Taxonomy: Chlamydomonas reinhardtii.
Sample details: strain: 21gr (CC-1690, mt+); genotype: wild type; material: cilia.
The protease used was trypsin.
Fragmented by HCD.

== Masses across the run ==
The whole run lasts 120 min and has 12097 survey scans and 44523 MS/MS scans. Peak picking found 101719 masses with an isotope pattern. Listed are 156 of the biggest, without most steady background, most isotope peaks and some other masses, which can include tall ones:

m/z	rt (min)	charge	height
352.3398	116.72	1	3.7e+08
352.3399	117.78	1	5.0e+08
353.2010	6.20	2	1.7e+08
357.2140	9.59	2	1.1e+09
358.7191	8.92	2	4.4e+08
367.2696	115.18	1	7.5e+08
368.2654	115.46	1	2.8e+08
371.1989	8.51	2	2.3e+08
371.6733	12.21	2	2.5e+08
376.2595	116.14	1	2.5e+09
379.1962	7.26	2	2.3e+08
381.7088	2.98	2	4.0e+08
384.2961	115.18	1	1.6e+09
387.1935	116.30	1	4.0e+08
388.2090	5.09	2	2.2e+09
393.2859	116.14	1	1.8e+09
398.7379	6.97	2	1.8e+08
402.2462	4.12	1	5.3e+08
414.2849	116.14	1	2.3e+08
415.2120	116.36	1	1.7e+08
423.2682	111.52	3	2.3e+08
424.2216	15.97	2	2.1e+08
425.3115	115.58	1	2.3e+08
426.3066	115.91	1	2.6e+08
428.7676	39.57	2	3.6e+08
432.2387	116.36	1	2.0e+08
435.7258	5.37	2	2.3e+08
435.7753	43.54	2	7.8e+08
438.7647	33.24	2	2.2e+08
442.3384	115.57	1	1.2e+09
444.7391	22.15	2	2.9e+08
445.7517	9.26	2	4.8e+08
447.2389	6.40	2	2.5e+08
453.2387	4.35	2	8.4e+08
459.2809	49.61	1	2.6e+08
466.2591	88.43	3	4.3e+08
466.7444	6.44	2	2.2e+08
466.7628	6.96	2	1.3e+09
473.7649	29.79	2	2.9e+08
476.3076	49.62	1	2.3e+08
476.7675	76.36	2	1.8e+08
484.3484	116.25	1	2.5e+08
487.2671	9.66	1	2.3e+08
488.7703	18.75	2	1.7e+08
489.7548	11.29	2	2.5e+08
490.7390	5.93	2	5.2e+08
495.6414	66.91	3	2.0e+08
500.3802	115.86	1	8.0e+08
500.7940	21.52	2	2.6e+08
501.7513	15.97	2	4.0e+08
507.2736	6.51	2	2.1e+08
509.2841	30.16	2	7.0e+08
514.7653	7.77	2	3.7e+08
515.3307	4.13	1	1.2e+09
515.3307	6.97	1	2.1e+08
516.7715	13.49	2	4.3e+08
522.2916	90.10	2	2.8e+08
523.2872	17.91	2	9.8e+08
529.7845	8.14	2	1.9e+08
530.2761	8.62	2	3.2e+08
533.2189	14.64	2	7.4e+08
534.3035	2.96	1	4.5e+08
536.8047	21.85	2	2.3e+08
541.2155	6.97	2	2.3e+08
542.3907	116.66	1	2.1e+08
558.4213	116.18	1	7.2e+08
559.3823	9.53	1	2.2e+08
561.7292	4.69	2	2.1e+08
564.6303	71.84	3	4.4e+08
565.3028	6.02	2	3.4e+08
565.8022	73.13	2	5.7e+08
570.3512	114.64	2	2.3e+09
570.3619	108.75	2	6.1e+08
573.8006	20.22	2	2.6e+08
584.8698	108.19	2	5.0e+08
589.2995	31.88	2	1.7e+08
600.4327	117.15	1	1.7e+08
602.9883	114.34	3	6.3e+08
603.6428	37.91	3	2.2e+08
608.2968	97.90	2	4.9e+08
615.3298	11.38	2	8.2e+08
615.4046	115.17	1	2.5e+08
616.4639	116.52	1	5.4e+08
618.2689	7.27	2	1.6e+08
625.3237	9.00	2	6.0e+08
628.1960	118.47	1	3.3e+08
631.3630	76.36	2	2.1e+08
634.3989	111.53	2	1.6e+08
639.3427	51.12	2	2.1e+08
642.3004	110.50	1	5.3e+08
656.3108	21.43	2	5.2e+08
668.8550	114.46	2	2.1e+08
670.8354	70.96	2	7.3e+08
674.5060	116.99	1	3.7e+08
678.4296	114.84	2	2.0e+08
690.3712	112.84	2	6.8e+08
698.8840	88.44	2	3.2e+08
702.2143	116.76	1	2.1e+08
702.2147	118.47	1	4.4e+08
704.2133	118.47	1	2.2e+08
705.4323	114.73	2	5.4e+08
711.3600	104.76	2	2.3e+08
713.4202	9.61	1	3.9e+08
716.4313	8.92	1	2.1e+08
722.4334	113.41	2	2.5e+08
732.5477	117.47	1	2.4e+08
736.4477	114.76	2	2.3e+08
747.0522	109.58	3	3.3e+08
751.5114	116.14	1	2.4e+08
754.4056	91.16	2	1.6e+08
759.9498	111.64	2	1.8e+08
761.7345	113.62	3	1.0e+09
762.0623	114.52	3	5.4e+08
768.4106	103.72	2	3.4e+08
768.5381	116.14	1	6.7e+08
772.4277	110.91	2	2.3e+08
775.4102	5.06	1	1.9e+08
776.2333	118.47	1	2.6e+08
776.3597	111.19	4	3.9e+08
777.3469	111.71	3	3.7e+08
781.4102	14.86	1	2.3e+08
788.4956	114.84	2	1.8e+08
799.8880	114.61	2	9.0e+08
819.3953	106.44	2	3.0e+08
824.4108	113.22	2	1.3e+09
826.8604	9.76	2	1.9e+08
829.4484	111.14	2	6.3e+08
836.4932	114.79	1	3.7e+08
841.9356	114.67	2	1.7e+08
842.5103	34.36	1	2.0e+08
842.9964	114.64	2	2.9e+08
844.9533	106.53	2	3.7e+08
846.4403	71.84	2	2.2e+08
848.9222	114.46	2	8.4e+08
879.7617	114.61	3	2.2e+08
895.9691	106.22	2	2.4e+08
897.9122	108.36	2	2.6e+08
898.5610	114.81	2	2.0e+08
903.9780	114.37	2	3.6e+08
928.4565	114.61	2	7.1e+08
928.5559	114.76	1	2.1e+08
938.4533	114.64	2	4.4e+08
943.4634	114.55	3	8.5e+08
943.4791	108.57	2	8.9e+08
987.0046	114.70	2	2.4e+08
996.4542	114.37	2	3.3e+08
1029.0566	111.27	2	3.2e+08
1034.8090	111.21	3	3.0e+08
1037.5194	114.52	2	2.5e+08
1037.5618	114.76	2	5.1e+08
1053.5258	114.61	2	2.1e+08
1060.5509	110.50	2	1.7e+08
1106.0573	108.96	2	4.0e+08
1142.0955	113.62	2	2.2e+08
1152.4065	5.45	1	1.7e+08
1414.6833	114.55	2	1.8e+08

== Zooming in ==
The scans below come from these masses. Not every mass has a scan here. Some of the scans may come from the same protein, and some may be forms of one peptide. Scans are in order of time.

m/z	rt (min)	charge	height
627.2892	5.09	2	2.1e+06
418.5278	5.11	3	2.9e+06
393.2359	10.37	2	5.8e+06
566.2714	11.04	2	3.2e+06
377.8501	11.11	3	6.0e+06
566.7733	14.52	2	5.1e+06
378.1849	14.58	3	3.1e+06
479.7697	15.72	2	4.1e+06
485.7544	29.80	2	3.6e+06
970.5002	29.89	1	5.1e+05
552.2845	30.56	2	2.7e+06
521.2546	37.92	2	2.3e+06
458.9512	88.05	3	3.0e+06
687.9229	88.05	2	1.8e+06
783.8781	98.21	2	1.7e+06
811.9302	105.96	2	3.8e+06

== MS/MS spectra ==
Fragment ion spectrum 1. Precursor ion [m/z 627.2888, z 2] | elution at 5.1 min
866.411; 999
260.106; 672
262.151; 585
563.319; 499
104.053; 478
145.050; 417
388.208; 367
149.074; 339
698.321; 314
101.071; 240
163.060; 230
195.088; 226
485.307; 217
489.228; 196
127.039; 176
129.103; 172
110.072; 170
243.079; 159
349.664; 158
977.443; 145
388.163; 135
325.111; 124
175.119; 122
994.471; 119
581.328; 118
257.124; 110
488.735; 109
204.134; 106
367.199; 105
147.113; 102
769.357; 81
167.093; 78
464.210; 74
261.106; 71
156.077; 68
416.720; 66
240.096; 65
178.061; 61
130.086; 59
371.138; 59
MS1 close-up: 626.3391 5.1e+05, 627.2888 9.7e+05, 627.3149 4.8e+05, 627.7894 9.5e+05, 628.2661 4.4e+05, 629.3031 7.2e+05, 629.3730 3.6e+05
Ions assigned:
101.071 → Q immonium
104.053 → M immonium
110.072 → H immonium
175.119 → y1+
243.079 → b2-NH3+
257.124 → internal QQ
260.106 → b2+
262.151 → y2+
349.664 → y6++
371.138 → b3-NH3+
388.163 → b3+
464.210 → y4+
488.735 → y9-H2O++
489.228 → y9-NH3++
698.321 → y6+
769.357 → y7+
866.411 → y8+
977.443 → y9-NH3+
994.471 → y9+
Suggested sequence: MQQPAPHSDSR (prob. 0.99)
Source protein: Dynein regulatory complex subunit 7 (CHLRE_14g612700v5, A0A2K3CXC4)

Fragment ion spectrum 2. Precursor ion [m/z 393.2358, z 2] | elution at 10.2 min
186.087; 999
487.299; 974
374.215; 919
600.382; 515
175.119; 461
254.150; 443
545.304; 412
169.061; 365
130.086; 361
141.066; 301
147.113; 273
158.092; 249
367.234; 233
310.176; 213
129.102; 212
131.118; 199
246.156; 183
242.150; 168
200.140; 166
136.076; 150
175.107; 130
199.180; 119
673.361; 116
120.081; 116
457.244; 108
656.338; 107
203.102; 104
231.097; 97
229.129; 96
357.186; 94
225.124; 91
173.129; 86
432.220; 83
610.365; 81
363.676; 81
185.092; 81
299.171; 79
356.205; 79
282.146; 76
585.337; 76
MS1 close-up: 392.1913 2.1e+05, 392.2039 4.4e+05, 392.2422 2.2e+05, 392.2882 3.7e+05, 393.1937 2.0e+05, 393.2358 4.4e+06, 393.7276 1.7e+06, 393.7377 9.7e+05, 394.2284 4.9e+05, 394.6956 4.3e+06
Ions assigned:
158.092 → a2+
169.061 → b2-NH3+
175.119 → y1+
186.087 → b2+
229.129 → y2-NH3+
242.150 → internal IQ
246.156 → y2+
282.146 → b3-NH3+
299.171 → b3+
356.205 → y3-H2O+
357.186 → y3-NH3+
374.215 → y3+
487.299 → y4+
600.382 → y5+
Suggested sequence: ANIIQAR (prob. 0.60); or ANLLQAR (prob. 0.35)
Source protein: Dynein regulatory complex subunit 7 (CHLRE_14g612700v5, A0A2K3CXC4)

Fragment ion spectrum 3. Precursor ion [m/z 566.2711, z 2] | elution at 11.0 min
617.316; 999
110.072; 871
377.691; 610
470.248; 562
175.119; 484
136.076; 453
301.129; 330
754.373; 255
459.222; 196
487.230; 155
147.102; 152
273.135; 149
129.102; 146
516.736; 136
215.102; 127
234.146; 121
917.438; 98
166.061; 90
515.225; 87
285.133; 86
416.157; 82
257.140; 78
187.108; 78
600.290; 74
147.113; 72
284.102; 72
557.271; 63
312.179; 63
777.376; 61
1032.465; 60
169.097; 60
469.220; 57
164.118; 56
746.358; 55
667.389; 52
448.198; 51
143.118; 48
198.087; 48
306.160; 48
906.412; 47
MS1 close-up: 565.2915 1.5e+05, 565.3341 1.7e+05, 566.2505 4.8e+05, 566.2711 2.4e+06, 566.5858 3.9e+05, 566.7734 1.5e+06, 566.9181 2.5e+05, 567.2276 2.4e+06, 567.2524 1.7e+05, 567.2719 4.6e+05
Ions assigned:
110.072 → H immonium
136.076 → Y immonium
175.119 → y1+
187.108 → a2+
215.102 → b2+
257.140 → internal HF-CO
273.135 → internal YH-CO
285.133 → internal HF
301.129 → internal YH
312.179 → y2+
377.691 → y6++
416.157 → internal DYH
448.198 → internal YHF
459.222 → y7++
470.248 → y4+
487.230 → a4+
515.225 → b4+
516.736 → y8++
600.290 → y5-NH3+
617.316 → y5+
754.373 → y6+
917.438 → y7+
1032.465 → y8+
Suggested sequence: VDYHFGTHR (prob. 0.99)
Source protein: Dynein regulatory complex subunit 7 (CHLRE_14g612700v5, A0A2K3CXC4)

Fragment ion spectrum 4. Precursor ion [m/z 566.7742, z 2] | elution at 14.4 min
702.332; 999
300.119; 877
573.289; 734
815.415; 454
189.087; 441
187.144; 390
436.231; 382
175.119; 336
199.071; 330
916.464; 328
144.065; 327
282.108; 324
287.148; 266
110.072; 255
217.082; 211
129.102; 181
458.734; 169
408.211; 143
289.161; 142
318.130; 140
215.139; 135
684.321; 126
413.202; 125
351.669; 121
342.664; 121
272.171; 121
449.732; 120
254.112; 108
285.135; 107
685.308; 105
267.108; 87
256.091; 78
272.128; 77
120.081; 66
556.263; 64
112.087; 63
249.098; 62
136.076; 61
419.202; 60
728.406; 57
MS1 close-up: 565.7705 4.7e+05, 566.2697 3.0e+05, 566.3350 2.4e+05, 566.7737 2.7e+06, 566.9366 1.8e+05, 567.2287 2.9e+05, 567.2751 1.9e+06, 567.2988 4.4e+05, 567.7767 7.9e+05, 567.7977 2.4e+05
Ions assigned:
110.072 → H immonium
112.087 → R-NH3 immonium
120.081 → F immonium
175.119 → y1+
187.144 → internal TI-CO
189.087 → a2+
199.071 → b2-H2O+
215.139 → internal TI
217.082 → b2+
249.098 → internal EH-H2O
267.108 → internal EH
285.135 → internal HF
287.148 → y4++
289.161 → y2+
300.119 → b3-H2O+
318.130 → b3+
342.664 → y5-H2O++
351.669 → y5++
408.211 → y6++
413.202 → b4-H2O+
419.202 → y3-NH3+
436.231 → y3+
449.732 → y7-H2O++
458.734 → y7++
556.263 → y4-NH3+
573.289 → y4+
684.321 → y5-H2O+
685.308 → y5-NH3+
702.332 → y5+
815.415 → y6+
916.464 → y7+
Suggested sequence: DTTIEHFNR (prob. 0.99)
Source protein: Dynein regulatory complex subunit 7 (CHLRE_14g612700v5, A0A2K3CXC4)

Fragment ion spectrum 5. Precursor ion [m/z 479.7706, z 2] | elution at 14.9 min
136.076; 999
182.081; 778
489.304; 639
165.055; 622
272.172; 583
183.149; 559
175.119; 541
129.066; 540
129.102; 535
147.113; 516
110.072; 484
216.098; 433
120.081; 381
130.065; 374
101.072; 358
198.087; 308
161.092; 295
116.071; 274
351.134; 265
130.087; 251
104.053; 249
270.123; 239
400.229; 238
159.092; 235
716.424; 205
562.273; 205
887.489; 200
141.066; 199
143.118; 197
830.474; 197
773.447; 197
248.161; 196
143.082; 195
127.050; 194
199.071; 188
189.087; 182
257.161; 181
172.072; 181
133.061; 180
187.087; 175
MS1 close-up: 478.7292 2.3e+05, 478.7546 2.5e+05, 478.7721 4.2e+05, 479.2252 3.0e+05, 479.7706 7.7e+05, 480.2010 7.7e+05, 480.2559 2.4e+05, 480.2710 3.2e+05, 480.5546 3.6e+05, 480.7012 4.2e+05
Ions assigned:
101.072 → a2+
129.066 → b2+
129.102 → y1-H2O+
130.087 → y1-NH3+
147.113 → y1+
172.072 → internal GGG
489.304 → y5+
716.424 → y8+
773.447 → y9+
830.474 → y10+
887.489 → y11+
Suggested sequence: AGGGGGLGATLK (prob. 0.99)
Source protein: Dynein regulatory complex subunit 7 (CHLRE_14g612700v5, A0A2K3CXC4)

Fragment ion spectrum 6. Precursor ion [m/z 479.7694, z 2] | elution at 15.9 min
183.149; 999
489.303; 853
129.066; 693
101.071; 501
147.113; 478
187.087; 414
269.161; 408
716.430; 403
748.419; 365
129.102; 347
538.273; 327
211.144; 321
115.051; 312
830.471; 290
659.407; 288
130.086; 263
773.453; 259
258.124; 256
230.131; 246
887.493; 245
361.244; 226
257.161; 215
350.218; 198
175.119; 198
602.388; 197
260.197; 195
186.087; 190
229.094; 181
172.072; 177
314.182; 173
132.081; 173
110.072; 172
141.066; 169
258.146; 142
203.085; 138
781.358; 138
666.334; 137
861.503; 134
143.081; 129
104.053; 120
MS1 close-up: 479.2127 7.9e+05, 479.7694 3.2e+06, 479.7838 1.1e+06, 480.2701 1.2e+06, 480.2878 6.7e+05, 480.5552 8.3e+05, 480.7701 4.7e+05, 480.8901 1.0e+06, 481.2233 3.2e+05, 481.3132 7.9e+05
The same precursor as scan 5. The peaks in common include scan 5's b2+, y1+, y5+, y8+, y9+, y10+ and y11+.
Ions assigned:
101.071 → a2+
115.051 → internal GG
129.066 → b2+
129.102 → y1-H2O+
130.086 → y1-NH3+
147.113 → y1+
172.072 → internal GGG
186.087 → b3+
229.094 → internal GGGG
260.197 → y2+
361.244 → y3+
489.303 → y5+
602.388 → y6+
659.407 → y7+
716.430 → y8+
773.453 → y9+
830.471 → y10+
887.493 → y11+
Suggested sequence: AGGGGGLGATLK (prob. 0.99)
Source protein: Dynein regulatory complex subunit 7 (CHLRE_14g612700v5, A0A2K3CXC4)

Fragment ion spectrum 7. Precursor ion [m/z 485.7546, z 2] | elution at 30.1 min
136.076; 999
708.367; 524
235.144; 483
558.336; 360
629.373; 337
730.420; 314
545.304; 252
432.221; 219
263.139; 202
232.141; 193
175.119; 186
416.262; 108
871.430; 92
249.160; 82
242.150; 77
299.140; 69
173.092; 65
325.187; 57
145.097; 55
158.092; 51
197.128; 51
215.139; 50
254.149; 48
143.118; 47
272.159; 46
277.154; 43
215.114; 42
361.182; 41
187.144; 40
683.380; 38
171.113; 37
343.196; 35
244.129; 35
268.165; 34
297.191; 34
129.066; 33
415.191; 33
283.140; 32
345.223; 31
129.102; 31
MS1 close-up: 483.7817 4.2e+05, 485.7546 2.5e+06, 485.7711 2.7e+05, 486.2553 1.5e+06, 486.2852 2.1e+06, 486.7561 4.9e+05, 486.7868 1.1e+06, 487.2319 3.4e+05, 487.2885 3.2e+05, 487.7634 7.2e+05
Ions assigned:
136.076 → Y immonium
158.092 → y1-NH3+
175.119 → y1+
215.114 → y2-NH3+
232.141 → y2+
235.144 → a2+
249.160 → internal YL-CO
263.139 → b2+
277.154 → internal YL
361.182 → y3+
415.191 → y4-NH3+
432.221 → y4+
545.304 → y5+
708.367 → y6+
871.430 → y7+
Suggested sequence: VYYLAEGR (prob. 0.99)
Source protein: Dynein regulatory complex subunit 7 (CHLRE_14g612700v5, A0A2K3CXC4)
Looks chimeric with: AGLTAAAAVAR (2+), giving b2+ 129.066, b3+ 242.150, b4+ 343.196, y3+ 345.223, y4+ 416.262, y6+ 558.336, y7+ 629.373, y8+ 730.420

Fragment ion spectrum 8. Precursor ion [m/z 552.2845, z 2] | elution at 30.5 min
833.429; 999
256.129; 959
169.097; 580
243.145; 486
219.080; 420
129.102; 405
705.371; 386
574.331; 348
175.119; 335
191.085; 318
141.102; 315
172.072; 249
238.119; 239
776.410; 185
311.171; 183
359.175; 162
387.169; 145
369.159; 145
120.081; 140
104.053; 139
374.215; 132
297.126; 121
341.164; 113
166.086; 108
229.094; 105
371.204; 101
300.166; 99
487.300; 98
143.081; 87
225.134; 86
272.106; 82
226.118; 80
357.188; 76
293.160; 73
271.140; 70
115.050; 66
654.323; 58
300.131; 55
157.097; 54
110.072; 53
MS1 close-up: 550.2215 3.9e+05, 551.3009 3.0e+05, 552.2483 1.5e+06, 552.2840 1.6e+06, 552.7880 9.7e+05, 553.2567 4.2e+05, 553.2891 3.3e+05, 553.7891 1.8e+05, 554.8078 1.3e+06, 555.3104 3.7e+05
Ions assigned:
104.053 → M immonium
115.050 → b2+
172.072 → b3+
175.119 → y1+
243.145 → a4+
271.140 → b4+
357.188 → y3-NH3+
359.175 → internal VGAM
374.215 → y3+
487.300 → y4+
574.331 → y5+
705.371 → y6+
776.410 → y7+
833.429 → y8+
Suggested sequence: GGGVGAMSIAQR (prob. 0.99)
Source protein: Dynein regulatory complex subunit 7 (CHLRE_14g612700v5, A0A2K3CXC4)

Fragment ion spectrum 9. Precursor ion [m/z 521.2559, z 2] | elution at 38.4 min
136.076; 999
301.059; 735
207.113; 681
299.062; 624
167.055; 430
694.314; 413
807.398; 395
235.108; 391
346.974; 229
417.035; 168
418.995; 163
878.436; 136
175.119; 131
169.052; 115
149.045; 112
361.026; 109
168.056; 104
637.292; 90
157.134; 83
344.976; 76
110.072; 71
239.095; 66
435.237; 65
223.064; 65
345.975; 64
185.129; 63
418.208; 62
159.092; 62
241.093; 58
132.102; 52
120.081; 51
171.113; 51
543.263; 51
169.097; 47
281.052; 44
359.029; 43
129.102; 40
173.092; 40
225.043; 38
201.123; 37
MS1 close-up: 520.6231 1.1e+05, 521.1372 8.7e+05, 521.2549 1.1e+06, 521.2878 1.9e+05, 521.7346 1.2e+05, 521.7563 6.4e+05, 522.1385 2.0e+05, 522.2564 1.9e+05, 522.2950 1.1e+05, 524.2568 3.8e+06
Ions assigned:
136.076 → Y immonium
157.134 → internal AL-CO
171.113 → internal LG
175.119 → y1+
185.129 → internal AL
207.113 → a2+
235.108 → b2+
418.208 → y3-NH3+
435.237 → y3+
637.292 → y5+
694.314 → y6+
807.398 → y7+
878.436 → y8+
Suggested sequence: YALGDSPYR (prob. 0.99)
Source protein: Dynein regulatory complex subunit 7 (CHLRE_14g612700v5, A0A2K3CXC4)

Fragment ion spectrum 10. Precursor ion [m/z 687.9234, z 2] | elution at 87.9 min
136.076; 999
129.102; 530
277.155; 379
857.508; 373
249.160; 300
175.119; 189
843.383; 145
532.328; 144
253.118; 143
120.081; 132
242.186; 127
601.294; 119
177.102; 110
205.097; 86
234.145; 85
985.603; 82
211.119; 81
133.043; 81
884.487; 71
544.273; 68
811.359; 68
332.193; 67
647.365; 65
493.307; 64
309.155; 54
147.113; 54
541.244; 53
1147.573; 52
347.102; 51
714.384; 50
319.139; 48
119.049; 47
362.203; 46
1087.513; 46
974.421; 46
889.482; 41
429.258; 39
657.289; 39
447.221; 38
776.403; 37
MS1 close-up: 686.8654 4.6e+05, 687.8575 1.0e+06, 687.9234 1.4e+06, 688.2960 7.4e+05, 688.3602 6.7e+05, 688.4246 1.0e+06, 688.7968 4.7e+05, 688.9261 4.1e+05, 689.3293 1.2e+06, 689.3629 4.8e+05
Ions assigned:
129.102 → y1-H2O+
136.076 → Y immonium
147.113 → y1+
234.145 → y2+
242.186 → internal IK
249.160 → a2+
277.155 → b2+
362.203 → y3+
429.258 → y8++
493.307 → y9++
857.508 → y8+
985.603 → y9+
Suggested sequence: YLIKPLATLQSK (prob. 0.99)
Source protein: Dynein regulatory complex subunit 7 (CHLRE_14g612700v5, A0A2K3CXC4)
Looks chimeric with: AREELEDMILR (2+), giving y1+ 175.119, y4+ 532.328, b7+ 843.383, y7+ 889.482, b8+ 974.421, b9+ 1087.513, y9+ 1147.573

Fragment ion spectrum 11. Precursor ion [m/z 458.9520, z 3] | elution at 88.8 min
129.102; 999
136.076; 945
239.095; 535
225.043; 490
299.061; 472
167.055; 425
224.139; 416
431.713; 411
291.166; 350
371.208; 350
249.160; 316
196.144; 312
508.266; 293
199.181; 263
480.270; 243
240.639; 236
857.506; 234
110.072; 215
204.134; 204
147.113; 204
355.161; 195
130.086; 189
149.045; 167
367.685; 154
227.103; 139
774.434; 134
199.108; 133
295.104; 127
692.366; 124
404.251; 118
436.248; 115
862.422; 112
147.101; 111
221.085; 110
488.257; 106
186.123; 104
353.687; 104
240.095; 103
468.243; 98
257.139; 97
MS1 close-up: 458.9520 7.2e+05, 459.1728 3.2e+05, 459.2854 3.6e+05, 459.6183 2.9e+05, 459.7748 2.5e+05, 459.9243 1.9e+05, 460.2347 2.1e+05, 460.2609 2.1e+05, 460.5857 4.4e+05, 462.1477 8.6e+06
Ions assigned:
129.102 → y1-H2O+
130.086 → y1-NH3+
136.076 → Y immonium
147.113 → y1+
249.160 → a2+
857.506 → y8+
Suggested sequence: YLIKPLATLQSK (prob. 0.60); or none of these (prob. 0.40)
Source protein: Dynein regulatory complex subunit 7 (CHLRE_14g612700v5, A0A2K3CXC4), if the peptide is right

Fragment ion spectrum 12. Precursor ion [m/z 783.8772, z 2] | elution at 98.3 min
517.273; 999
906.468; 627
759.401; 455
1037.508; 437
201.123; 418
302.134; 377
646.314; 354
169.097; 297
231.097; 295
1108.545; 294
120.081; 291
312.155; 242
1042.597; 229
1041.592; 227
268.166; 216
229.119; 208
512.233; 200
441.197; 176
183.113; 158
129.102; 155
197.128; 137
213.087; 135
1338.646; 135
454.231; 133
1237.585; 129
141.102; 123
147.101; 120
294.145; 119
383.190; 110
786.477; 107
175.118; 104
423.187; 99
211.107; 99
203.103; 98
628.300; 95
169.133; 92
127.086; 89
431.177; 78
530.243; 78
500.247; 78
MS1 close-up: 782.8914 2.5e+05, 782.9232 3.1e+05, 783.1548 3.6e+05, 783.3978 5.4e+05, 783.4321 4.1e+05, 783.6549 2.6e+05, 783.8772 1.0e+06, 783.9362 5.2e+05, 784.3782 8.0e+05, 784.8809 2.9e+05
Ions assigned:
120.081 → F immonium
175.118 → y1+
201.123 → a2+
203.103 → internal TE-CO
211.107 → b2-H2O+
213.087 → internal TE-H2O
229.119 → b2+
231.097 → internal TE
302.134 → internal TEA
312.155 → b3-H2O+
441.197 → b4-H2O+
500.247 → y5-NH3+
512.233 → b5-H2O+
517.273 → y5+
530.243 → b5+
628.300 → y6-H2O+
646.314 → y6+
759.401 → y7+
906.468 → y8+
1037.508 → y9+
1108.545 → y10+
1237.585 → y11+
1338.646 → y12+
Suggested sequence: EVTEAMFIEPSTGR (prob. 0.99)
Source protein: Dynein regulatory complex subunit 7 (CHLRE_14g612700v5, A0A2K3CXC4)

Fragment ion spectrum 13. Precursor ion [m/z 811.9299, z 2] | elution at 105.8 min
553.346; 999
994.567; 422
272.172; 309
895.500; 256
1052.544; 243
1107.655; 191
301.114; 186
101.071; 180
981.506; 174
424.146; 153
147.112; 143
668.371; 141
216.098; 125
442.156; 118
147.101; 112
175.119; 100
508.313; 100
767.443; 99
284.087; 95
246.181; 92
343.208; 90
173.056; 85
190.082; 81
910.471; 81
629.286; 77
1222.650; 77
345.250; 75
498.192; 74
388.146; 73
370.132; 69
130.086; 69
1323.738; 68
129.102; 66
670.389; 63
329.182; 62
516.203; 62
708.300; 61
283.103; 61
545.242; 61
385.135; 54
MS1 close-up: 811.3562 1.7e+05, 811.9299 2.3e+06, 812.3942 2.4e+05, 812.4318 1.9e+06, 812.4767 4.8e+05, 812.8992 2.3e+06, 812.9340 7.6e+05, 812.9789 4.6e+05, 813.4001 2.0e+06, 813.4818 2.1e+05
Ions assigned:
101.071 → Q immonium
173.056 → b2+
175.119 → y1+
216.098 → internal QS
272.172 → y2+
283.103 → b3-H2O+
284.087 → b3-NH3+
301.114 → b3+
329.182 → internal SQI
343.208 → y3+
370.132 → b4-H2O+
388.146 → b4+
498.192 → b5-H2O+
516.203 → b5+
553.346 → y5+
629.286 → b6+
668.371 → y6+
767.443 → y7+
895.500 → y8+
994.567 → y9+
1107.655 → y10+
Suggested sequence: DGQSQIVQVDPLAPR (prob. 0.99)
Source protein: Dynein regulatory complex subunit 7 (CHLRE_14g612700v5, A0A2K3CXC4)

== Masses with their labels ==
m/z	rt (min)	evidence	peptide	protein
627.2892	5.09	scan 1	MQQPAPHSDSR	Dynein regulatory complex subunit 7 (A0A2K3CXC4)
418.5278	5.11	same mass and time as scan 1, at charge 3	MQQPAPHSDSR	Dynein regulatory complex subunit 7 (A0A2K3CXC4)
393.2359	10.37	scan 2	ANIIQAR (I or L uncertain)	Dynein regulatory complex subunit 7 (A0A2K3CXC4)
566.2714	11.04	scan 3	VDYHFGTHR	Dynein regulatory complex subunit 7 (A0A2K3CXC4)
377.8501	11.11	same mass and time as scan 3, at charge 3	VDYHFGTHR	Dynein regulatory complex subunit 7 (A0A2K3CXC4)
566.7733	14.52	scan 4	DTTIEHFNR	Dynein regulatory complex subunit 7 (A0A2K3CXC4)
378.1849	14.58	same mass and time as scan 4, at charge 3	DTTIEHFNR	Dynein regulatory complex subunit 7 (A0A2K3CXC4)
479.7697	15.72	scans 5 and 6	AGGGGGLGATLK	Dynein regulatory complex subunit 7 (A0A2K3CXC4)
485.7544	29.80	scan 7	VYYLAEGR	Dynein regulatory complex subunit 7 (A0A2K3CXC4)
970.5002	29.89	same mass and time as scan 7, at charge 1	VYYLAEGR	Dynein regulatory complex subunit 7 (A0A2K3CXC4)
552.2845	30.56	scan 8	GGGVGAMSIAQR	Dynein regulatory complex subunit 7 (A0A2K3CXC4)
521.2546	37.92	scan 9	YALGDSPYR	Dynein regulatory complex subunit 7 (A0A2K3CXC4)
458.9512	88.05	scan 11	YLIKPLATLQSK (uncertain)	Dynein regulatory complex subunit 7 (A0A2K3CXC4), if the peptide is right
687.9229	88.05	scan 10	YLIKPLATLQSK	Dynein regulatory complex subunit 7 (A0A2K3CXC4)
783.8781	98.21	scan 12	EVTEAMFIEPSTGR	Dynein regulatory complex subunit 7 (A0A2K3CXC4)
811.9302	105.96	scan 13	DGQSQIVQVDPLAPR	Dynein regulatory complex subunit 7 (A0A2K3CXC4)

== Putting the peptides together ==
- Scans 1, 2, 3, 4, 5, 6, 7, 8, 9, 10, 12 and 13: 11 peptides of Dynein regulatory complex subunit 7 (CHLRE_14g612700v5, A0A2K3CXC4). These scans cover residues 842-853, 938-951, 953-961, 976-986, 1042-1053, 1067-1078, 1214-1222, 1356-1363, 1366-1374, 1385-1399 and 1513-1519 of its 1598 residues. Scan 11 may belong here too.